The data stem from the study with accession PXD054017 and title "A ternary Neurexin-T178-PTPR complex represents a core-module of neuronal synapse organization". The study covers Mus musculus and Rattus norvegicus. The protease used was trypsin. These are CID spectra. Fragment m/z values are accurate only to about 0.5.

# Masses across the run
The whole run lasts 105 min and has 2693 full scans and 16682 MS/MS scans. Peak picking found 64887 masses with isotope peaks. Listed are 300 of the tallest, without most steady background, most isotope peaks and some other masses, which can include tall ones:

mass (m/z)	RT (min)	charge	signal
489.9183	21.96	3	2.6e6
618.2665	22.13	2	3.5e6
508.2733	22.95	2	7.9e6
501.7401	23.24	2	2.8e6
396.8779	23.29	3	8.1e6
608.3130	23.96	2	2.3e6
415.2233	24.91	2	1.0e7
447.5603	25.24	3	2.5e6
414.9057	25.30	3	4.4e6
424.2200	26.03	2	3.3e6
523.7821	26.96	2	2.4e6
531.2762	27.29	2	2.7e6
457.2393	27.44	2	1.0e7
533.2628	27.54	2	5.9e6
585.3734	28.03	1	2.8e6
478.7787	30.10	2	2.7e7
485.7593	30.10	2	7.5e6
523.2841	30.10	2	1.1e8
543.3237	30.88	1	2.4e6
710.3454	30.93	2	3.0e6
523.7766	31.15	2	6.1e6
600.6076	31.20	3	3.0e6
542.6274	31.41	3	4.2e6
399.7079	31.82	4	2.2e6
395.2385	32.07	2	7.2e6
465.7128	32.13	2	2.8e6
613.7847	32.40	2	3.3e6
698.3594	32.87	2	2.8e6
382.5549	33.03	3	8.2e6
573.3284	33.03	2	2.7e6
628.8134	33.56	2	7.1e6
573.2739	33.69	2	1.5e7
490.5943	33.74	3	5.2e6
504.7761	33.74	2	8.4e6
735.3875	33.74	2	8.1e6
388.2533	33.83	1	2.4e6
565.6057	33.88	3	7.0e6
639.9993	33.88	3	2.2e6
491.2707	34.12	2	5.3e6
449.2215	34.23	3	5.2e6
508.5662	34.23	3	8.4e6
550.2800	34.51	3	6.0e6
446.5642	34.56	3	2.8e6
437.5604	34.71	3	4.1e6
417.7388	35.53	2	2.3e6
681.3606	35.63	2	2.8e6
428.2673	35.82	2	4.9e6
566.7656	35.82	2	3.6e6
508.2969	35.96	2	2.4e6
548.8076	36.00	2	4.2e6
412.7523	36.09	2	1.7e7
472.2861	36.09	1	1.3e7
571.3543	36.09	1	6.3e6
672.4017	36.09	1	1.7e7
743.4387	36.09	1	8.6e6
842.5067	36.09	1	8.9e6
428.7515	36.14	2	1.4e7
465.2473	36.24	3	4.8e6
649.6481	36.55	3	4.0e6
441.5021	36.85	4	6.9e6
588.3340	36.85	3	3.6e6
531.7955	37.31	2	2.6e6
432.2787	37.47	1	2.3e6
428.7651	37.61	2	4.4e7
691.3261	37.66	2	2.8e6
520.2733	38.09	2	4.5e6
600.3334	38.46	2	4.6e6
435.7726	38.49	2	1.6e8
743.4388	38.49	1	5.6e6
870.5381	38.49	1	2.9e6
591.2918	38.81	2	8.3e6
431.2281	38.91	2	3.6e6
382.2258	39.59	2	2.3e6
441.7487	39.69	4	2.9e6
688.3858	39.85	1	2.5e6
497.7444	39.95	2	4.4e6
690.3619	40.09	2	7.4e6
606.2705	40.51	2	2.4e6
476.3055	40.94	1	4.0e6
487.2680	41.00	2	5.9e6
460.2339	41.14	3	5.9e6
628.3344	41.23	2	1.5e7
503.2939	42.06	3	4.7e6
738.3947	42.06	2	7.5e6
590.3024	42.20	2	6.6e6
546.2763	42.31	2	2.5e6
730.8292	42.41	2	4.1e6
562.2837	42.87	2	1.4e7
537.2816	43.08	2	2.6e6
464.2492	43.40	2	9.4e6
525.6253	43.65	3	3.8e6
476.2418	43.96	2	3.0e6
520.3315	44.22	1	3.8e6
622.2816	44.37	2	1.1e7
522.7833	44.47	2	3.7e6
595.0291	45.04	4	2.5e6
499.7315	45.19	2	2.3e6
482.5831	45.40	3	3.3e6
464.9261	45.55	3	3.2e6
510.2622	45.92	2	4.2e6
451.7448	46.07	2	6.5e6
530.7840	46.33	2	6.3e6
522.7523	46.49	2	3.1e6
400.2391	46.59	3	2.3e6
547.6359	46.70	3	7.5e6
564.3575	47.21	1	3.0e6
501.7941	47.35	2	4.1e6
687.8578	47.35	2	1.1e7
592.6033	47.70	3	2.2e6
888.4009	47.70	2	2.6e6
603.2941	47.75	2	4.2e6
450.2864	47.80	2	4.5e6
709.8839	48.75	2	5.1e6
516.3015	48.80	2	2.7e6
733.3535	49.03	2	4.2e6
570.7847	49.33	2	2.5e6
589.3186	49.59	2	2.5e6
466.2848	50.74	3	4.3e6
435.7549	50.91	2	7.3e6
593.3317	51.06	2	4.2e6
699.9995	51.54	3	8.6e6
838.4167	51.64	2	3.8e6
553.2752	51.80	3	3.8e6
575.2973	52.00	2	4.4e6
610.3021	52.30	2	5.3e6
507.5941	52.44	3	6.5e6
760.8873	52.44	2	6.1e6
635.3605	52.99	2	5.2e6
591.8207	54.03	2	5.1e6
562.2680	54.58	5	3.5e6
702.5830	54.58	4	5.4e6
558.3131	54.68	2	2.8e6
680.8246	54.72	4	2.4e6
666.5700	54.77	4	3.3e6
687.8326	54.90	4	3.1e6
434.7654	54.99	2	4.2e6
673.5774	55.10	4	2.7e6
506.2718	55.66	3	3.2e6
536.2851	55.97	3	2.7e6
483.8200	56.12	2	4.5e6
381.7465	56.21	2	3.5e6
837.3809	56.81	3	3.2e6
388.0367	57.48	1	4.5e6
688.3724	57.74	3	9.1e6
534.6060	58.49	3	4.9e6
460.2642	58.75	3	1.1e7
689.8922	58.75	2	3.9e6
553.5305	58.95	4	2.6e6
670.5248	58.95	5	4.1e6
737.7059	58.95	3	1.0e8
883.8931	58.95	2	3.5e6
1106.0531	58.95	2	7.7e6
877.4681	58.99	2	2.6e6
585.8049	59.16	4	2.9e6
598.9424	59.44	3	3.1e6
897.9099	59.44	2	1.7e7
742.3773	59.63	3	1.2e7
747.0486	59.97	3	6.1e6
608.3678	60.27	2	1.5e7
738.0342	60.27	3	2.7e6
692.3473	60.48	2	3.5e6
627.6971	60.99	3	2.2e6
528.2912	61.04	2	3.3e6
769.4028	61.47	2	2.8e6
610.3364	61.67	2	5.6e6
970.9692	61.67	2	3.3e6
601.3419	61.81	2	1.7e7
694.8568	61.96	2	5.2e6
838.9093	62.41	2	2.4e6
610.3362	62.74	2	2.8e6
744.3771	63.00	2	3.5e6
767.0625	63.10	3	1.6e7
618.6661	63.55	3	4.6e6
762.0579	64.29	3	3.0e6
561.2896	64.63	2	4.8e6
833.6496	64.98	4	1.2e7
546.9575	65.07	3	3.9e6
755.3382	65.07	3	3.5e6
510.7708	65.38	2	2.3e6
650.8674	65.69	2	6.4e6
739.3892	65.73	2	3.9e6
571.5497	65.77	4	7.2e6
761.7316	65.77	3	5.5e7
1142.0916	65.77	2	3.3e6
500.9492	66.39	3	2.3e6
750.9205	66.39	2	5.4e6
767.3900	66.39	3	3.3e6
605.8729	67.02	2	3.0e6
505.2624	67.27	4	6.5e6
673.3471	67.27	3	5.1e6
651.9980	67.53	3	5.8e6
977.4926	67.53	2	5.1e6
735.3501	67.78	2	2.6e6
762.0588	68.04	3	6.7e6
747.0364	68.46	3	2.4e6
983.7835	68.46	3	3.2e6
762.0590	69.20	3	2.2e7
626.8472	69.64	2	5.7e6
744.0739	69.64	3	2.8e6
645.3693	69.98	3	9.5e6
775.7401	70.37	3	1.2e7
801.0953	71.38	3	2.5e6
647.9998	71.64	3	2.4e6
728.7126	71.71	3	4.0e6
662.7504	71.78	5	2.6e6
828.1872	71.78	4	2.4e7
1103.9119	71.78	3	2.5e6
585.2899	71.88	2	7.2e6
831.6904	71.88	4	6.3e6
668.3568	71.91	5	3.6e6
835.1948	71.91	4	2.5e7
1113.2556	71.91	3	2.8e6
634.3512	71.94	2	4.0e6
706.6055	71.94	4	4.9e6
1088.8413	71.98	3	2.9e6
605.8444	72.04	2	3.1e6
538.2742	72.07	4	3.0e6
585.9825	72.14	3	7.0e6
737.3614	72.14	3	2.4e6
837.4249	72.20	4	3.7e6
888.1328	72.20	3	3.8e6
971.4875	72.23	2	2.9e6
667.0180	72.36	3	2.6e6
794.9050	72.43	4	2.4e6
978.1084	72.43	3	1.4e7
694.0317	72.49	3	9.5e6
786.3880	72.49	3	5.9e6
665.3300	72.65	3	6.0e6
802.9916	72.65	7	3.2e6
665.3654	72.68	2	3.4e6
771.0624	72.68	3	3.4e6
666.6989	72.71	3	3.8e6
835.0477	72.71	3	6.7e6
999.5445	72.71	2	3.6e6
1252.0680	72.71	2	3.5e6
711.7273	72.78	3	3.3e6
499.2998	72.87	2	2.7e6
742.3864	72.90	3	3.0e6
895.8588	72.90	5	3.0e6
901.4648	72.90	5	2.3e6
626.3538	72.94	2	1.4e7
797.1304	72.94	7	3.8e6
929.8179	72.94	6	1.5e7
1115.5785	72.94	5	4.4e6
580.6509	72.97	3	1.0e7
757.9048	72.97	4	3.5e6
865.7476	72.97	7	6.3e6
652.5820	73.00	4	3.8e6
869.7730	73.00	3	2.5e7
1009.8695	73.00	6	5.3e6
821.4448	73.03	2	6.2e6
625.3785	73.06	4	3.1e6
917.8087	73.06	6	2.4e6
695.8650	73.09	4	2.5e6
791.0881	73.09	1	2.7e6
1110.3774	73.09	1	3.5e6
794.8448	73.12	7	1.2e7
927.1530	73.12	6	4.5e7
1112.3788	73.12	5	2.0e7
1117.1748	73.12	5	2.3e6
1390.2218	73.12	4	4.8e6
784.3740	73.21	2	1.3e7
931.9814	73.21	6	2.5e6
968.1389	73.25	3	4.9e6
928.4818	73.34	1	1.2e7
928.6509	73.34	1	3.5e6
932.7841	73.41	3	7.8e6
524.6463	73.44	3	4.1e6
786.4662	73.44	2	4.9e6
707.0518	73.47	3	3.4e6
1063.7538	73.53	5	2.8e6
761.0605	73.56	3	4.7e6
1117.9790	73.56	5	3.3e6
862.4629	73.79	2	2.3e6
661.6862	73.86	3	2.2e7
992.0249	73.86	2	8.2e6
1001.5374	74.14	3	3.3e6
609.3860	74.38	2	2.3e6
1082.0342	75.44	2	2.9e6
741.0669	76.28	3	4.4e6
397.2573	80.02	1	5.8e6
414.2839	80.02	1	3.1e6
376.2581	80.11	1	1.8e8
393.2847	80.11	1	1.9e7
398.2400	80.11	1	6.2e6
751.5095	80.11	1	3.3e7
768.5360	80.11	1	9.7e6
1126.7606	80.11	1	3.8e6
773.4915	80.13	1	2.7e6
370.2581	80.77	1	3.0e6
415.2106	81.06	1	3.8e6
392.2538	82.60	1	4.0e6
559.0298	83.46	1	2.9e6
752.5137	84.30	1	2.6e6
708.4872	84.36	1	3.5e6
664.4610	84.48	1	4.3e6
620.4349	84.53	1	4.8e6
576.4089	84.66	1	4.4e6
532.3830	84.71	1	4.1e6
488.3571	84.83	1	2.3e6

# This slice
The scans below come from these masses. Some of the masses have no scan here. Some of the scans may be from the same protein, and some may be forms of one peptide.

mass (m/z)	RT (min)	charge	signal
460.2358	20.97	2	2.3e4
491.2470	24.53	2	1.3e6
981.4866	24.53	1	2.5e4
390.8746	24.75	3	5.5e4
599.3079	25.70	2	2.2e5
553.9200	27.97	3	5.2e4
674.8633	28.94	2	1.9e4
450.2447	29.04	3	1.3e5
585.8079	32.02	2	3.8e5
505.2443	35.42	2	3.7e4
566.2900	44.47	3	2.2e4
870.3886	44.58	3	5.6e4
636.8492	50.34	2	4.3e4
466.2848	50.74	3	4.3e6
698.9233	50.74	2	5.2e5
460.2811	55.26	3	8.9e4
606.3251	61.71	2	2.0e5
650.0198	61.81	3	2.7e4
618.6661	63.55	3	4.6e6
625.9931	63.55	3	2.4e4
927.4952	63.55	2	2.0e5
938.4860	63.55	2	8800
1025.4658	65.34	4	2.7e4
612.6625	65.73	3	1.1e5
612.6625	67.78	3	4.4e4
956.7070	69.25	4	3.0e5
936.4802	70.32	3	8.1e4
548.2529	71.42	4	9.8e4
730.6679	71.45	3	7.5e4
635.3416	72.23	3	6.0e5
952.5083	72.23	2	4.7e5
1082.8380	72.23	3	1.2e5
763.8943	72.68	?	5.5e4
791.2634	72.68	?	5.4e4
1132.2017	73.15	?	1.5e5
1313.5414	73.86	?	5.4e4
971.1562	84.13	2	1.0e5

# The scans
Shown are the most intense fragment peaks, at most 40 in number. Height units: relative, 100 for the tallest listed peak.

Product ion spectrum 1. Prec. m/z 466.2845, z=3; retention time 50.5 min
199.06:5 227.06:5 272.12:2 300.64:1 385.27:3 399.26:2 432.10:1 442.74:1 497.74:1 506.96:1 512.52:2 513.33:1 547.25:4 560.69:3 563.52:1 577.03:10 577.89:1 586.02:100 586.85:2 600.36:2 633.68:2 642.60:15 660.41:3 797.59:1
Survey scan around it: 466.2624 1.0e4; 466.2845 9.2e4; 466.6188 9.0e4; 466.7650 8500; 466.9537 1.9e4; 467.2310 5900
What it could be: {"ILFRPVASQLPR": "very high, 99%"}
Source protein: Prohibitin 1 (Phb1, P67778)
Peak annotations: y2 at 272.12, y3 at 385.27, y5 at 600.36, y10++ at 586.02, y11++ at 642.60, b2 at 227.06, y10-H2O++ at 577.03, a2 at 199.06

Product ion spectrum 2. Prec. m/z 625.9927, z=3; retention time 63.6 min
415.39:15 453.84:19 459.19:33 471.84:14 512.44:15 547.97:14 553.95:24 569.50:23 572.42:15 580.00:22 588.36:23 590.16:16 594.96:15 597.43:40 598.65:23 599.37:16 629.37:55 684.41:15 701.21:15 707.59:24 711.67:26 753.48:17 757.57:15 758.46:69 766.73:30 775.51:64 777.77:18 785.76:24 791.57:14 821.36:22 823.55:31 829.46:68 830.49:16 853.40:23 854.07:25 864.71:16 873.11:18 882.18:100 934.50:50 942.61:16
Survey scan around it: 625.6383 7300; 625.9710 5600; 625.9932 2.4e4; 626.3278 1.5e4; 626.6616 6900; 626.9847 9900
What it could be: {"IGGVQQDTILAEGLHFR plus a sodium ion in place of a proton (+21.982 Da), site not determined": "high, 90%"}
Source protein: Prohibitin-2 (Phb2, O35129)
Peak annotations: y3 at 459.19, y4 at 572.42, y5 at 629.37, y6 at 758.46, y7 at 829.46, y7++ at 415.39, y8 at 942.61, y8++ at 471.84, y12++ at 711.67, y13++ at 775.51, y15++ at 853.40, y16++ at 882.18, b8 at 821.36, b9 at 934.50, y7 13C at 830.49

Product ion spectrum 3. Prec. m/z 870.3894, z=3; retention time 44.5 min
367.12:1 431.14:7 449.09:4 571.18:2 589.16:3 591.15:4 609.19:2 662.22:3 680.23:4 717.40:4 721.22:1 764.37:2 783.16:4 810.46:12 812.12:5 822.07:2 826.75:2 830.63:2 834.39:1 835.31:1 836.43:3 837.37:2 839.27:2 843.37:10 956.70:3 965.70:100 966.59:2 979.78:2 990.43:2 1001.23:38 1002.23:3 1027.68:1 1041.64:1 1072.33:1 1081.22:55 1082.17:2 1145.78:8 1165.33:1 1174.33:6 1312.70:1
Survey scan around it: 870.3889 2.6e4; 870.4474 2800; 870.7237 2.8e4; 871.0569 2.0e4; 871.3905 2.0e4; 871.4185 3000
What it could be: {"(+27.99)-M(+15.99)SGEC(+57.02)APNVSVSVSTSHTTISGGGSR": "very low, 30%", "M(+15.99)S(+27.99)GEC(+57.02)APNVSVSVSTSHTTISGGGSR": "very low, 10%", "none of these": "low, 60%"}
The fragments leave the site open.
Source protein: Keratin, type II cytoskeletal 1 (KRT1, P04264, Homo sapiens) (or a close relative), a common contaminant, if the peptide is right
Peak annotations, taking the likeliest candidate: y20++ at 965.70, y21++ at 1001.23, y22++ at 1081.22, y23++ at 1145.78, y24+++ at 783.16, y25+++ at 812.12, b4 at 449.09, b5 at 609.19, b6 at 680.23, y20-H2O++ at 956.70, b4-H2O at 431.14, b5-H2O at 591.15, b6-H2O at 662.22, y17++ or b16-H2O++ at 810.46

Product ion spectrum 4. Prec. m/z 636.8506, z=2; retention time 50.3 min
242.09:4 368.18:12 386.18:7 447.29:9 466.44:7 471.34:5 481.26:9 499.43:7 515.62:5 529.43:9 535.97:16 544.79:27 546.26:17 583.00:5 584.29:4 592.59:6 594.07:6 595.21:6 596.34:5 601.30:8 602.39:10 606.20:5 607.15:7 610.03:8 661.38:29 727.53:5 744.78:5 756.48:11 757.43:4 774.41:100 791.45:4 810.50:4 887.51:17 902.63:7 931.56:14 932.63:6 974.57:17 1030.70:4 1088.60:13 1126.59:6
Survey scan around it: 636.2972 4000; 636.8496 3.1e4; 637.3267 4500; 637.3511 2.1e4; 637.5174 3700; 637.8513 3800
What it could be: {"AK(+27.99)SALEVVWNK": "moderate, 65%", "AKS(+27.99)ALEVVWNK": "very low, 15%", "(+27.99)-AKSALEVVWNK": "very low, 10%", "none of these": "very low, 10%"}
The fragments leave the site open.
Source protein: Protein unc-13 homolog C (Unc13c, Q8K0T7)
Peak annotations, taking the likeliest candidate: y3 at 447.29, y4 at 546.26, y6 at 774.41, y7 at 887.51, y10++ at 601.30, b4 at 386.18, b5 at 499.43, b7 at 727.53, b10 at 1126.59, y6-H2O at 756.48, b4-H2O at 368.18, b5-H2O at 481.26

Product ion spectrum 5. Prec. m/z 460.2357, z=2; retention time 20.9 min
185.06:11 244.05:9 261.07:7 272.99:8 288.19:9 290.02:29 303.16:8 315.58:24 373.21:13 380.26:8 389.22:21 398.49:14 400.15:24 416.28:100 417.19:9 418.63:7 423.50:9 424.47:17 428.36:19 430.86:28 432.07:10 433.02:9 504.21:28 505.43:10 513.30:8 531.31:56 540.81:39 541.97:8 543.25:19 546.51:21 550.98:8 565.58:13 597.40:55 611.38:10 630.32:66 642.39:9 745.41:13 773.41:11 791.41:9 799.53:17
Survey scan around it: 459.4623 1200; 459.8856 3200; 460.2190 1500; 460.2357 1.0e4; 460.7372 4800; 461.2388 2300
What it could be: {"C(+57.02)DIDIRK": "high, 85%", "none of these": "very low, 15%"}
Peak annotations: y2 at 303.16, y3 at 416.28, y4 at 531.31, y6++ at 380.26, b3 at 389.22, b4 at 504.21, b6 at 773.41, y4-H2O at 513.30, a6 at 745.41, y3 13C at 417.19

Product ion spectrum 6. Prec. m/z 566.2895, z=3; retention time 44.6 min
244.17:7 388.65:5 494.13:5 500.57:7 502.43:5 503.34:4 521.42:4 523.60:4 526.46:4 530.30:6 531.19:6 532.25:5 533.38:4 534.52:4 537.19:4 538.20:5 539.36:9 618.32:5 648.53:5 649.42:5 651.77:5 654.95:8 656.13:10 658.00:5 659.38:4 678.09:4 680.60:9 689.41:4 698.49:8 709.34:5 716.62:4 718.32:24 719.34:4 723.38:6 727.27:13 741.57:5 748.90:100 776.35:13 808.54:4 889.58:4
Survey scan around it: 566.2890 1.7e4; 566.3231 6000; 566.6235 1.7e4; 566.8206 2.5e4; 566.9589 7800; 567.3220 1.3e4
What it could be: {"TVTSTM(+15.99)LGVFREDPK": "high, 90%"}
Source protein: GTP cyclohydrolase 1 (Gch1, Q05915)
Peak annotations: y2 at 244.17, y11++ at 654.95, y12++ at 698.49, y13++ at 748.90, b13++ at 727.27, b14++ at 776.35, b13-H2O++ at 718.32

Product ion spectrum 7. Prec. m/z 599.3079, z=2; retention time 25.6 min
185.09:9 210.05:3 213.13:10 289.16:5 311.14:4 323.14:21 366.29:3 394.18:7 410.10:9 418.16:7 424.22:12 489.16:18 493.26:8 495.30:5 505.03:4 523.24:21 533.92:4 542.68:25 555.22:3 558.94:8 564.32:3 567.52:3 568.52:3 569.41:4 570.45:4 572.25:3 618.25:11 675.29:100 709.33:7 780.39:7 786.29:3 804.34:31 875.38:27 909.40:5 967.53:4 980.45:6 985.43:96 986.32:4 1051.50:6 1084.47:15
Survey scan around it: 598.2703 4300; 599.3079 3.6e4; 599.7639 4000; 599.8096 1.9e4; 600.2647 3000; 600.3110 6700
What it could be: no reliable match

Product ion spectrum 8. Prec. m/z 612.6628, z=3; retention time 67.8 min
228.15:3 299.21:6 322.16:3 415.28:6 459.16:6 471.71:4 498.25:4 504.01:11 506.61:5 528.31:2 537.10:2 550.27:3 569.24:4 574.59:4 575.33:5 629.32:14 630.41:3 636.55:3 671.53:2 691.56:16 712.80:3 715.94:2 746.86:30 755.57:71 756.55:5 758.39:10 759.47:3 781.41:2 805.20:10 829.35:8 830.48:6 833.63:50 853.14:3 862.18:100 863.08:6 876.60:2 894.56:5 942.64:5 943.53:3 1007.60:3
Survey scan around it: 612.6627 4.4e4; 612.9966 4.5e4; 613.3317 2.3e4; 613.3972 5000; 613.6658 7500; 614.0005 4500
What it could be: {"IGGVQQDT(-18.01)ILAEGLHFR": "low, 45%", "IGGVQQD(-18.01)TILAEGLHFR": "low, 40%", "none of these": "very low, 15%"}
The fragments leave the site open.
Source protein: Prohibitin-2 (Phb2, O35129)
Peak annotations, taking the likeliest candidate: y2 at 322.16, y3 at 459.16, y5 at 629.32, y6 at 758.39, y7 at 829.35, y7++ at 415.28, y8 at 942.64, y8++ at 471.71, y9++ at 528.31, y12++ at 691.56, y13++ at 755.57, y14++ at 805.20, y15++ at 833.63, y16++ at 862.18, b3 at 228.15, b8 at 781.41, b9 at 894.56, b10 at 1007.60, y13+++ or b10++ at 504.01, y13-NH3++ or y13-H2O++ at 746.86, y5 13C at 630.41, y6 13C at 759.47, y8 13C at 943.53

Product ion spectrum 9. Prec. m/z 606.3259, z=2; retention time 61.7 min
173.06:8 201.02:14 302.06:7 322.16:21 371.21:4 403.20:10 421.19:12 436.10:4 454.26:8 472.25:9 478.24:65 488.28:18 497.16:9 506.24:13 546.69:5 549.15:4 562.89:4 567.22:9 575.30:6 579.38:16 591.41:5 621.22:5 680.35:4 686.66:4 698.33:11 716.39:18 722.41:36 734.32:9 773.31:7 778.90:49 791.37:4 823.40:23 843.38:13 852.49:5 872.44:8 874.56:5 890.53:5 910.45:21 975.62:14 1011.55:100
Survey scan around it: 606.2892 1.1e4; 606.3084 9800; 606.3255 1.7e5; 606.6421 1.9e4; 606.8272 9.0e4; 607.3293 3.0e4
What it could be: {"TVTSTMLGVFR": "very high, 99%"}
Source protein: GTP cyclohydrolase 1 (Gch1, Q05915)
Peak annotations: y2 at 322.16, y3 at 421.19, y4 at 478.24, y5 at 591.41, y6 at 722.41, y7 at 823.40, y8 at 910.45, y9 at 1011.55, y9++ at 506.24, b2 at 201.02, b3 at 302.06, b6 at 621.22, b7 at 734.32, b8 at 791.37, b9 at 890.53, y3-H2O at 403.20, b4-H2O at 371.21, b5-H2O at 472.25, b7-H2O at 716.39, b8-H2O at 773.31, b9-H2O at 872.44, a2 at 173.06

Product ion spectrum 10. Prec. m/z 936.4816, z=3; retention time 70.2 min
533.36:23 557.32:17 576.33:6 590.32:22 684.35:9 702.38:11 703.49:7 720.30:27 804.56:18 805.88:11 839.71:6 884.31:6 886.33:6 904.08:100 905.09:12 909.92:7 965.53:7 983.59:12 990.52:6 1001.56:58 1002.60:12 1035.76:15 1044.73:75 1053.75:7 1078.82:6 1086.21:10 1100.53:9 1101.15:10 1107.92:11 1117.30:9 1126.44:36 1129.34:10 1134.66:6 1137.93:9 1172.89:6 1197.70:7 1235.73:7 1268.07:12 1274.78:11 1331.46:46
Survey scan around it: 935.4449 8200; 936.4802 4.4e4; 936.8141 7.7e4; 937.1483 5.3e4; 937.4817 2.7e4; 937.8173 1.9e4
What it could be: {"TTAPSVYPLAPVC(+57.02)GGTTGSSVTLGC(+71.04)LVK": "low, 40%", "none of these": "low, 60%"}
Source protein: Ig-like domain-containing protein (Q9D8L4), if the peptide is right
Peak annotations: y4 at 533.36, y5 at 590.32, y7 at 804.56, y9 at 990.52, y11 at 1134.66, y12 at 1235.73, y16++ at 805.88, y18++ at 904.08, y21++ at 1044.73, y22++ at 1126.44, y25++ at 1268.07, b6 at 557.32, b7 at 720.30, b10 at 1001.56, b12 at 1197.70, b19++ at 909.92, b24++ at 1137.93, b27++ at 1331.46, y21-H2O++ at 1035.76, y22-H2O++ at 1117.30, b7-H2O at 702.38, b10-H2O at 983.59, b23-H2O++ at 1100.53, b24-H2O++ at 1129.34

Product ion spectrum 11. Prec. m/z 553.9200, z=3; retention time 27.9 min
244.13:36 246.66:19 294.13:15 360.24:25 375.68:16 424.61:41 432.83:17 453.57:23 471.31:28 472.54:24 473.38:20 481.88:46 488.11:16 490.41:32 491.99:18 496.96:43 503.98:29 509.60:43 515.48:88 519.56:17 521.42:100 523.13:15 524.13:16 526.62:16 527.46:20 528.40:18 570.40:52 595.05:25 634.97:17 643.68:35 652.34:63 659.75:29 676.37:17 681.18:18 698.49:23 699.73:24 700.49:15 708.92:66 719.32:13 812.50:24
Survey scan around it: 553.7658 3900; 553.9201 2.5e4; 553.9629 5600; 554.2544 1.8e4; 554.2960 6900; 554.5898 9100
What it could be: {"HRS(+79.97)EEENQVNLPK": "very high, 98%"}
Source protein: GTP cyclohydrolase 1 (Gch1, Q05915)
Peak annotations: y2 at 244.13, y4 at 471.31, y5 at 570.40, y6 at 698.49, y7 at 812.50, b2 at 294.13, b5 at 719.32, b5++ at 360.24, b6++ at 424.61, b7++ at 481.88, b10++ at 652.34, b11++ at 708.92, y11-H3PO4++ at 634.97, b4-H3PO4++ at 246.66, b6-H3PO4++ at 375.68, b7-H3PO4++ at 432.83, b8-H3PO4++ at 496.96, b11-H3PO4++ at 659.75, p-H3PO4+++ at 521.42

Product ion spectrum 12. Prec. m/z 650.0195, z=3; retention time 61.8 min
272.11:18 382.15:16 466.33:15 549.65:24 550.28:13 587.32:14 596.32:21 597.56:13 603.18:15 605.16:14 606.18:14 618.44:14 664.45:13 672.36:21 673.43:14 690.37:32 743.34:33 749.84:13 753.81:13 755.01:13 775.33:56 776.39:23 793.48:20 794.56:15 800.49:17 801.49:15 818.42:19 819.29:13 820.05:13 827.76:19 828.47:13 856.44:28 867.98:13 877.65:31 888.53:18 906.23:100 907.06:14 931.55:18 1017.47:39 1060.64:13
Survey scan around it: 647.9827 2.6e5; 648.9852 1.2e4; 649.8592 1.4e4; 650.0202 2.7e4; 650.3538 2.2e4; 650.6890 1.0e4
What it could be: {"HGVQELE(-18.01)IELQSQLSKK": "moderate, 70%", "HGVQE(-18.01)LEIELQSQLSKK": "very low, 20%"}
The fragments leave the site open.
Source protein: Keratin, type I cytoskeletal 9 (KRT9, P35527, Homo sapiens) (or a close relative), a common contaminant
Peak annotations, taking the likeliest candidate: y6 at 690.37, y7 at 818.42, y8 at 931.55, y8++ at 466.33, y9 at 1060.64, y10++ at 587.32, y15++ at 877.65, y16++ at 906.23, b7 at 775.33, b8 at 888.53, b9 at 1017.47, y6-H2O at 672.36, b12-H2O++ or b6 at 664.45, b7 13C at 776.39

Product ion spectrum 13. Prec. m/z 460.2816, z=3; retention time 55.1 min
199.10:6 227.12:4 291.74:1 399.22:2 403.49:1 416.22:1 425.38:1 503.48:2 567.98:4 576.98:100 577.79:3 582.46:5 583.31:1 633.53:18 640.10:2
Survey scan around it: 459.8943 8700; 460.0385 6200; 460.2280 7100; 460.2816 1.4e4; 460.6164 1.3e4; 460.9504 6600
What it could be: {"ILFRPVAS(-18.01)QLPR": "very low, 35%", "none of these": "moderate, 65%"}
Source protein: Prohibitin 1 (Phb1, P67778), if the peptide is right
Peak annotations: y5 at 582.46, y9++ at 503.48, y10++ at 576.98, y11++ at 633.53, b2 at 227.12, y10-H2O++ at 567.98, a2 at 199.10, y5 13C at 583.31

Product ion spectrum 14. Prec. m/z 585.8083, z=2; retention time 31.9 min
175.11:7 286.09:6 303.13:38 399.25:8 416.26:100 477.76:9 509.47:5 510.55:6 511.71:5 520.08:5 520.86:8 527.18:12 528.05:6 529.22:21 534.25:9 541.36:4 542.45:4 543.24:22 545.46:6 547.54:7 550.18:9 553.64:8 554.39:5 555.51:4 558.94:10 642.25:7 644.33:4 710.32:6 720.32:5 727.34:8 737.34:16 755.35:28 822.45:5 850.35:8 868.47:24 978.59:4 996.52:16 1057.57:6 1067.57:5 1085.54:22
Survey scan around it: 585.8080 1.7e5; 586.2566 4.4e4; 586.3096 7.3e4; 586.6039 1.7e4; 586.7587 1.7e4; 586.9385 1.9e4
What it could be: {"DSQVPVEQLR": "moderate, 80%", "none of these": "very low, 20%"}
Source protein: Interferon-gamma-inducible GTPase 2 like 2 (Ifgga2l2, Q566C9, Rattus norvegicus), if the peptide is right
Peak annotations: y3 at 416.26, y4 at 545.46, y5 at 644.33, b5 at 527.18, b7 at 755.35, b9 at 996.52, y3-NH3 at 399.25, y7-H2O at 822.45, b7-H2O at 737.34, b9-H2O at 978.59, a3 at 303.13, a7 at 727.34

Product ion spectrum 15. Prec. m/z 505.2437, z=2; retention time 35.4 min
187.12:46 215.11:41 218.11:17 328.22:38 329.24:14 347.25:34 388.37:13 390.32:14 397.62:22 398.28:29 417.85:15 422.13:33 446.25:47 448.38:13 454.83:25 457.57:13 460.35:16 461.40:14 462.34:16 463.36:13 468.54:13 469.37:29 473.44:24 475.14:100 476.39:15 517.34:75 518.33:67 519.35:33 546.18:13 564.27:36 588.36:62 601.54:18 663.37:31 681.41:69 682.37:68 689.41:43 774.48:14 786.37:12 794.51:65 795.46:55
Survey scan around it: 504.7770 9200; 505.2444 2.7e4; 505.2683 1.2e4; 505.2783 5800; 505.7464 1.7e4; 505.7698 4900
What it could be: {"(+27.99)-EYTAAVEAK": "moderate, 80%", "none of these": "very low, 20%"}
Source protein: Prohibitin-2 (Phb2, O35129), if the peptide is right
Peak annotations: y2 at 218.11, y3 at 347.25, y4 at 446.25, y5 at 517.34, y6 at 588.36, y7 at 689.41, b3 at 422.13, b5 at 564.27, b6 at 663.37, b5-H2O at 546.18

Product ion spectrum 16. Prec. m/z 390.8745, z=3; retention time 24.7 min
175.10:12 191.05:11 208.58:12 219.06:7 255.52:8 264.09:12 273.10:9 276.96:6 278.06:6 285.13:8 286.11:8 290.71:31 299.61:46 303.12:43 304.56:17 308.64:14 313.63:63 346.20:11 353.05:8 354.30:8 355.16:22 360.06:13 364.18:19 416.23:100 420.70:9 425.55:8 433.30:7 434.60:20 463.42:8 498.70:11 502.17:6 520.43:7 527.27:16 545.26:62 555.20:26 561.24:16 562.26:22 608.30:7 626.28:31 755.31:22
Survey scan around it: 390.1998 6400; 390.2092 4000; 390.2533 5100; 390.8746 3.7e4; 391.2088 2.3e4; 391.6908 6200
What it could be: {"DSQVPVEQLR": "moderate, 70%", "DSQVPVELQR": "very low, 25%"}
Two adjacent residues could be the other way round.
Source protein: Interferon-gamma-inducible GTPase 2 like 2 (Ifgga2l2, Q566C9, Rattus norvegicus), if the peptide is right
Peak annotations, taking the likeliest candidate: y1 at 175.10, y3 at 416.23, y3++ at 208.58, y4 at 545.26, y4++ at 273.10, y7++ at 420.70, b5++ at 264.09, b6 at 626.28, b6++ at 313.63, b7 at 755.31, b9++ at 498.70, b6-H2O at 608.30, b8-H2O++ at 433.30, a3 at 303.12, b5 or y4-H2O at 527.27

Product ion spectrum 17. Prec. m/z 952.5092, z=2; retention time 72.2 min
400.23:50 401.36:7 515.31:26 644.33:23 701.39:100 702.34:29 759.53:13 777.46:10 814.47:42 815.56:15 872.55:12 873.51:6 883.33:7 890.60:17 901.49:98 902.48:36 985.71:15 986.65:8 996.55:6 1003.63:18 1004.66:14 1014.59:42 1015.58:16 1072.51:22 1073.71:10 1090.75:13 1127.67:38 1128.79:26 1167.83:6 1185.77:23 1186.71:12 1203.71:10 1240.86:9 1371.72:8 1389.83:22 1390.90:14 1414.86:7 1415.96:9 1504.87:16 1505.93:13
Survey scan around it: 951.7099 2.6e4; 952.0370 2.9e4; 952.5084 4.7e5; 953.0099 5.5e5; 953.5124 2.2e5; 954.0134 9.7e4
What it could be: {"LAAAYSSILLSLGEDPQR": "very high, 99%"}
Source protein: GTP cyclohydrolase 1 (Gch1, Q05915)
Peak annotations: y3 at 400.23, y4 at 515.31, y5 at 644.33, y6 at 701.39, y7 at 814.47, y8 at 901.49, y9 at 1014.59, y10 at 1127.67, y11 at 1240.86, y13 at 1414.86, b8 at 777.46, b9 at 890.60, b10 at 1003.63, b11 at 1090.75, b12 at 1203.71, b14 at 1389.83, b15 at 1504.87, y9-H2O at 996.55, b8-H2O at 759.53, b9-H2O at 872.55, b10-H2O at 985.71, b12-H2O at 1185.77, b14-H2O at 1371.72, y3 13C at 401.36, y6 13C at 702.34, y7 13C at 815.56, y8 13C at 902.48, b10 13C at 1004.66, y9 13C at 1015.58, y10 13C at 1128.79, b12-H2O 13C at 1186.71, b14 13C at 1390.90, b15 13C at 1505.93

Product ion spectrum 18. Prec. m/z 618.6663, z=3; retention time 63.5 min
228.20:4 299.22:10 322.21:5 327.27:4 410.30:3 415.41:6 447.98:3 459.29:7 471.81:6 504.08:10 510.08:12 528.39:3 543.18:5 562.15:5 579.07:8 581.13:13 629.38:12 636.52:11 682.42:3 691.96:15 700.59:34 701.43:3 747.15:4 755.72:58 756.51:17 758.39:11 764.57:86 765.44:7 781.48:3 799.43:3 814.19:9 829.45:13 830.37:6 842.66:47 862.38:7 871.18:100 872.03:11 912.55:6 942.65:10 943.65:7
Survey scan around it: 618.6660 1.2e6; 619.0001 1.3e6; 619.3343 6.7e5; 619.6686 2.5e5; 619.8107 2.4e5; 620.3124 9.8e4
Against scan 2, this peptide measures about 21.98 Da lighter. Shared peaks include scan 2's y3, y5, y6, y7, y7++, y8 and y8++. Moved by the same mass, divided by the ion's charge: that scan's b8 to 799.43, b9 to 912.55, y12++ to 700.59, y13++ to 764.57, y15++ to 842.66.
What it could be: {"IGGVQQDTILAEGLHFR": "very high, 99%"}
Source protein: Prohibitin-2 (Phb2, O35129)
Peak annotations: y2 at 322.21, y3 at 459.29, y5 at 629.38, y6 at 758.39, y7 at 829.45, y7++ at 415.41, y8 at 942.65, y8++ at 471.81, y9++ at 528.39, y10++ at 579.07, y11++ at 636.52, y12++ at 700.59, y13++ at 764.57, y13+++ at 510.08, y14++ at 814.19, y15++ at 842.66, y16++ at 871.18, y16+++ at 581.13, b3 at 228.20, b4 at 327.27, b8 at 799.43, b9 at 912.55, b8-H2O at 781.48, a4 at 299.22, y7 13C at 830.37, y8 13C at 943.65

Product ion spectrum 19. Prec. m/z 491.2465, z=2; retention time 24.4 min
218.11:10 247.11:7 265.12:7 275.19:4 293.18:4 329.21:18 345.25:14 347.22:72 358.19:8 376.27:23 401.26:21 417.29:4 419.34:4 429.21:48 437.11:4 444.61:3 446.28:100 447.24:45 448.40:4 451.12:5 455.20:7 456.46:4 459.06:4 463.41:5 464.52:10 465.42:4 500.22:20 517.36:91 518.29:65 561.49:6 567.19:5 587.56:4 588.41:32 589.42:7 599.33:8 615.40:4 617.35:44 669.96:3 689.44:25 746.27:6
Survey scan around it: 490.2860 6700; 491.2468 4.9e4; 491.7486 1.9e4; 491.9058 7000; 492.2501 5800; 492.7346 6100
What it could be: {"EYTAAVEAK": "very high, 99%"}
Source protein: Prohibitin-2 (Phb2, O35129)
Peak annotations: y2 at 218.11, y3 at 347.22, y4 at 446.28, y5 at 517.36, y6 at 588.41, y7 at 689.44, y7++ at 345.25, b2 at 293.18, y3-H2O at 329.21, y5-NH3 at 500.22, b2-H2O at 275.19, b3-H2O at 376.27, b6-H2O at 617.35, a2 at 265.12, y6 13C at 589.42

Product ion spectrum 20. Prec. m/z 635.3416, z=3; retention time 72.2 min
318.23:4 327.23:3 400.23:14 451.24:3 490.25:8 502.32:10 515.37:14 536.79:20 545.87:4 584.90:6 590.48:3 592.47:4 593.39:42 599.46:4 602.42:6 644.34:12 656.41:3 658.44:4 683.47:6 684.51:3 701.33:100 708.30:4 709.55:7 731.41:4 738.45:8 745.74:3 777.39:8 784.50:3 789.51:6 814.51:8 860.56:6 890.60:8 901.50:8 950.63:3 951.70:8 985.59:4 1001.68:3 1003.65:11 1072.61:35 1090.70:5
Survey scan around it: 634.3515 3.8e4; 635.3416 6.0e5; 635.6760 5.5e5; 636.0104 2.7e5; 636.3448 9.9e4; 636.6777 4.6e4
The same neutral mass as scan 17, in a different charge state and at about the same time. Shared peaks include scan 17's b10, b11, y3, y4, y5, y6, y7 and y8.
What it could be: {"LAAAYSSILLSLGEDPQR": "very high, 99%"}
Source protein: GTP cyclohydrolase 1 (Gch1, Q05915)
Peak annotations: y3 at 400.23, y4 at 515.37, y5 at 644.34, y6 at 701.33, y7 at 814.51, y8 at 901.50, y8++ at 451.24, y14++ at 789.51, y16++ at 860.56, b4 at 327.23, b5 at 490.25, b8 at 777.39, b9 at 890.60, b10 at 1003.65, b10++ at 502.32, b11 at 1090.70, b11++ at 545.87, b12++ at 602.42, b10-H2O at 985.59, b11-H2O at 1072.61, b11-H2O++ at 536.79, b12-H2O++ at 593.39

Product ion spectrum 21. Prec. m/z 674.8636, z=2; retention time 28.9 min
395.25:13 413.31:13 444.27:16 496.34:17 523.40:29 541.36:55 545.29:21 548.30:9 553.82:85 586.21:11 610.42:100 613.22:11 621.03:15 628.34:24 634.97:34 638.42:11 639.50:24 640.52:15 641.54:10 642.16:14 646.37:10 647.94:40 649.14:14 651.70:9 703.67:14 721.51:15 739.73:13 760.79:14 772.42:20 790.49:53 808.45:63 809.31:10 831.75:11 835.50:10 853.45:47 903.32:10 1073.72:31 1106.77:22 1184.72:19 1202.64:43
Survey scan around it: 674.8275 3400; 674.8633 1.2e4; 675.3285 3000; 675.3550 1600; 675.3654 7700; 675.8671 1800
What it could be: {"ELPRPGASPPAEK": "very high, 99%"}
Source protein: GTP cyclohydrolase 1 (Gch1, Q05915)
Peak annotations: y4 at 444.27, y5 at 541.36, y6 at 628.34, y9 at 853.45, y11 at 1106.77, y11++ at 553.82, y12++ at 610.42, b4 at 496.34, b7 at 721.51, b8 at 808.45, b11 at 1073.72, b12 at 1202.64, y5-H2O at 523.40, y9-H2O at 835.50, b8-H2O at 790.49, b12-H2O at 1184.72, b8 13C at 809.31

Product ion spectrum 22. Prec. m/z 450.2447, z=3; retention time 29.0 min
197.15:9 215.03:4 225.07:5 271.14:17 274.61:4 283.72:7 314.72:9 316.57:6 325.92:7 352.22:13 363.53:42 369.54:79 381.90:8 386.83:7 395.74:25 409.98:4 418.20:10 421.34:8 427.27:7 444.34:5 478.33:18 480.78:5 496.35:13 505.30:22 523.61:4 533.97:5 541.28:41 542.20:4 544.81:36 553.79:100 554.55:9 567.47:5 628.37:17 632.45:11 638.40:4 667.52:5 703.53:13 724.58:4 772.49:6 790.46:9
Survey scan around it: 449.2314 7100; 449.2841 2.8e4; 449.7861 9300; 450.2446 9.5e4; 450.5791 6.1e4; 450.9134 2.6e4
Same neutral mass as scan 21, in a different charge state and at about the same time. Recurring here: scan 21's b4, y5, y6 and y11++.
What it could be: {"ELPRPGASPPAEK": "very high, 99%"}
Source protein: GTP cyclohydrolase 1 (Gch1, Q05915)
Peak annotations: y5 at 541.28, y5++ at 271.14, y6 at 628.37, y6++ at 314.72, y10++ at 505.30, y11++ at 553.79, y11+++ at 369.54, b4 at 496.35, b6++ at 325.92, y9-H2O++ at 418.20, y11-H2O++ at 544.81, b2-H2O at 225.07, b4-H2O at 478.33, b6-H2O at 632.45, b7-H2O++ at 352.22, b8-H2O at 790.46, b8-H2O++ at 395.74, y5 13C at 542.20

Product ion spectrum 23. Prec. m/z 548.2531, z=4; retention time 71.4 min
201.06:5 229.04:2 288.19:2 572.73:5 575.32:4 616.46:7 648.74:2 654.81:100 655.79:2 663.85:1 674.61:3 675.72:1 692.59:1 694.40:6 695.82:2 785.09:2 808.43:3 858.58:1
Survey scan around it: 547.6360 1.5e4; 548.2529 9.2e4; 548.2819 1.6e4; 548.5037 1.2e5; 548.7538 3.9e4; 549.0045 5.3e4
What it could be: {"DIDMFSMC(+57.02)EHHLVPFVGR": "high, 90%"}
Source protein: GTP cyclohydrolase 1 (Gch1, Q05915)
Peak annotations: y5 at 575.32, y5++ at 288.19, y6 at 674.61, y14+++ at 572.73, y15+++ at 616.46, y16+++ at 654.81, b2 at 229.04, b13++ at 808.43, a2 at 201.06, y6 13C at 675.72

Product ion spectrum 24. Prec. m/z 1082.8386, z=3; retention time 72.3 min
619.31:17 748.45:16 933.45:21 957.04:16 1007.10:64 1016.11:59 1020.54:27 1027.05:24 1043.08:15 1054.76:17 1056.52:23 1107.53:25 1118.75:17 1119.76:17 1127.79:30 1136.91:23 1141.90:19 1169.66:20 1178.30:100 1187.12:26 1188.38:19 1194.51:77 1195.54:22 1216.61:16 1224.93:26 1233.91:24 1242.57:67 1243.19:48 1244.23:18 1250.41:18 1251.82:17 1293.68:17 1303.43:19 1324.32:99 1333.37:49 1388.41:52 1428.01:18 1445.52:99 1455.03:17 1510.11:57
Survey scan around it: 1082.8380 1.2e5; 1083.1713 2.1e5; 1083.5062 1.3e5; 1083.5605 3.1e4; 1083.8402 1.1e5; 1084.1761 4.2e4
What it could be: unknown

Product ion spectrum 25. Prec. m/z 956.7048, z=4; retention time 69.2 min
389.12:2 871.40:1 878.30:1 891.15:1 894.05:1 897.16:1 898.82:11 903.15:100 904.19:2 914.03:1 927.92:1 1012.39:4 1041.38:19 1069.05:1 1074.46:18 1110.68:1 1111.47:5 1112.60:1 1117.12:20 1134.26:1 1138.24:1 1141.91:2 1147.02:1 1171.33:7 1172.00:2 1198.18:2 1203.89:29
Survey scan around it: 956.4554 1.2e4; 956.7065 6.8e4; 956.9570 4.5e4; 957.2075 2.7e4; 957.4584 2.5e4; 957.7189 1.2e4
What it could be: none found

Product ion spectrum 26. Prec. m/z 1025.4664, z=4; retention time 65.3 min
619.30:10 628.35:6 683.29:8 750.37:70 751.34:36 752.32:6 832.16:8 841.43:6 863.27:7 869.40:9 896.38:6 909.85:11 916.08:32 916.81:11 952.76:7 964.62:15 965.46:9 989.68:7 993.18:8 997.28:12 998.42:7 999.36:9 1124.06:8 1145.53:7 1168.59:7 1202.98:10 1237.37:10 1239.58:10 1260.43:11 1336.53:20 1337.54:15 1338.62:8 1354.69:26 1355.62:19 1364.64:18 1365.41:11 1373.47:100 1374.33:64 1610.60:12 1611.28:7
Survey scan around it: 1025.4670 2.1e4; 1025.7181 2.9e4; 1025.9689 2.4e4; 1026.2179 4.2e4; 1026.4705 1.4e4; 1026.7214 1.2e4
What it could be: {"(+42.01)-MDHSLGWQGNSVPEDGTEAGDDKEYVGFATLPNQVHR": "high, 90%"}
Source protein: Isoform 4 of Septin-4 (Septin4, P28661-4)
Peak annotations: y6 at 750.37, y7 at 863.27, y8 at 964.62, y11 at 1239.58, y22++ at 1202.98, y23++ at 1260.43, y25++ at 1373.47, y25+++ at 916.08, b6 at 683.29, b7 at 869.40, b8 at 997.28, b10 at 1168.59, b11++ at 628.35, b12 at 1354.69, b11-H2O at 1237.37, b12-H2O at 1336.53, a7 at 841.43, y6 13C at 751.34, y8 13C at 965.46, b8 13C at 998.42, b12-H2O 13C at 1337.54, b12 13C at 1355.62

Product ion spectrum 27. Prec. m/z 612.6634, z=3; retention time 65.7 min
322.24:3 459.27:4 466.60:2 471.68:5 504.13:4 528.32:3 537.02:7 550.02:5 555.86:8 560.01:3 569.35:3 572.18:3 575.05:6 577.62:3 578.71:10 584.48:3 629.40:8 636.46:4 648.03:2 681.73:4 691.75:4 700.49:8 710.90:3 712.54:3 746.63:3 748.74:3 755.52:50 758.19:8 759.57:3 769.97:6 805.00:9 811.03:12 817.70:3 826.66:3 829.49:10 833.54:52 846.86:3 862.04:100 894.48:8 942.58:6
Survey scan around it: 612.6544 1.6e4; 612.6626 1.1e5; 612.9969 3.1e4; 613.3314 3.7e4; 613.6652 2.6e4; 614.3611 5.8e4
What it could be: unassigned

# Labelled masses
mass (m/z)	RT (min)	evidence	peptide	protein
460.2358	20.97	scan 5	C(+57.02)DIDIRK	-
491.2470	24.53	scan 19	EYTAAVEAK	Phb2
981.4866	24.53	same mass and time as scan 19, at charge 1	EYTAAVEAK	Phb2
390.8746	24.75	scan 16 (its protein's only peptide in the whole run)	DSQVPVEQLR (uncertain)	Ifgga2l2, if the peptide is right (rests on one peptide)
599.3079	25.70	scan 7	no label	-
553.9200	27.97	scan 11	HRS(+79.97)EEENQVNLPK	Gch1
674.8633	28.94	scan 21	ELPRPGASPPAEK	Gch1
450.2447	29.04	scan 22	ELPRPGASPPAEK	Gch1
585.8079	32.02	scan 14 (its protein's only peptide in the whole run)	DSQVPVEQLR (uncertain)	Ifgga2l2, if the peptide is right (rests on one peptide)
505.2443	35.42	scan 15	(+27.99)-EYTAAVEAK (uncertain)	Phb2, if the peptide is right
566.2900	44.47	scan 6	TVTSTM(+15.99)LGVFREDPK	Gch1
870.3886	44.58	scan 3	(+27.99)-M(+15.99)SGEC(+57.02)APNVSVSVSTSHTTISGGGSR (only a guess)	KRT1 of Homo sapiens (or a close relative), a contaminant, if the peptide is right
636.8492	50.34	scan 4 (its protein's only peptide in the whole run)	AK(+27.99)SALEVVWNK (site uncertain)	Unc13c (rests on one peptide)
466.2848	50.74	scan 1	ILFRPVASQLPR	Phb1
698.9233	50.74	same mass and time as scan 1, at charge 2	ILFRPVASQLPR	Phb1
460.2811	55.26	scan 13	ILFRPVAS(-18.01)QLPR (only a guess)	Phb1, if the peptide is right
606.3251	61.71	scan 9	TVTSTMLGVFR	Gch1
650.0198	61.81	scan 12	HGVQELE(-18.01)IELQSQLSKK (site uncertain)	KRT9 of Homo sapiens (or a close relative), a contaminant
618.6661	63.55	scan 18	IGGVQQDTILAEGLHFR	Phb2
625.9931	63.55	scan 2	IGGVQQDTILAEGLHFR + a sodium ion in place of a proton (+21.982 Da) (site open)	Phb2
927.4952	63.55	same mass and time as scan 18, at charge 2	IGGVQQDTILAEGLHFR	Phb2
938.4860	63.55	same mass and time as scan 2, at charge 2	IGGVQQDTILAEGLHFR with a sodium ion in place of a proton (+21.982 Da); the site is not settled	Phb2
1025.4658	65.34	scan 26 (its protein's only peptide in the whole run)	(+42.01)-MDHSLGWQGNSVPEDGTEAGDDKEYVGFATLPNQVHR	Septin4 (rests on one peptide)
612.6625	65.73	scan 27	no label	-
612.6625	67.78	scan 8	IGGVQQDT(-18.01)ILAEGLHFR (site uncertain)	Phb2
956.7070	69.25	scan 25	no label	-
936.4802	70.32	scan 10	TTAPSVYPLAPVC(+57.02)GGTTGSSVTLGC(+71.04)LVK (only a guess)	Ig-like domain-containing protein (Q9D8L4), if the peptide is right
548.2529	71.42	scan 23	DIDMFSMC(+57.02)EHHLVPFVGR	Gch1
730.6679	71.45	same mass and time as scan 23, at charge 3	DIDMFSMC(+57.02)EHHLVPFVGR	Gch1
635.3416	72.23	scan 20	LAAAYSSILLSLGEDPQR	Gch1
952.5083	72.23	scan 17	LAAAYSSILLSLGEDPQR	Gch1
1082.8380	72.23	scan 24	no label	-
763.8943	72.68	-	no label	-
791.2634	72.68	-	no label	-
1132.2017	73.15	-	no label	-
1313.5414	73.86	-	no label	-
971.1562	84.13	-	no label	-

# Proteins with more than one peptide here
- Scans 2, 8, 18 and 19: 2 peptides of Prohibitin-2 (Phb2, O35129). These scans cover residues 55-71 and 192-200 of its 299 residues. Scan 15 may belong here too.
- Scans 6, 9, 11, 17, 20, 21, 22 and 23: 6 peptides of GTP cyclohydrolase 1 (Gch1, Q05915). These scans cover residues 17-29, 49-79, 125-142 and 216-230 of its 241 residues.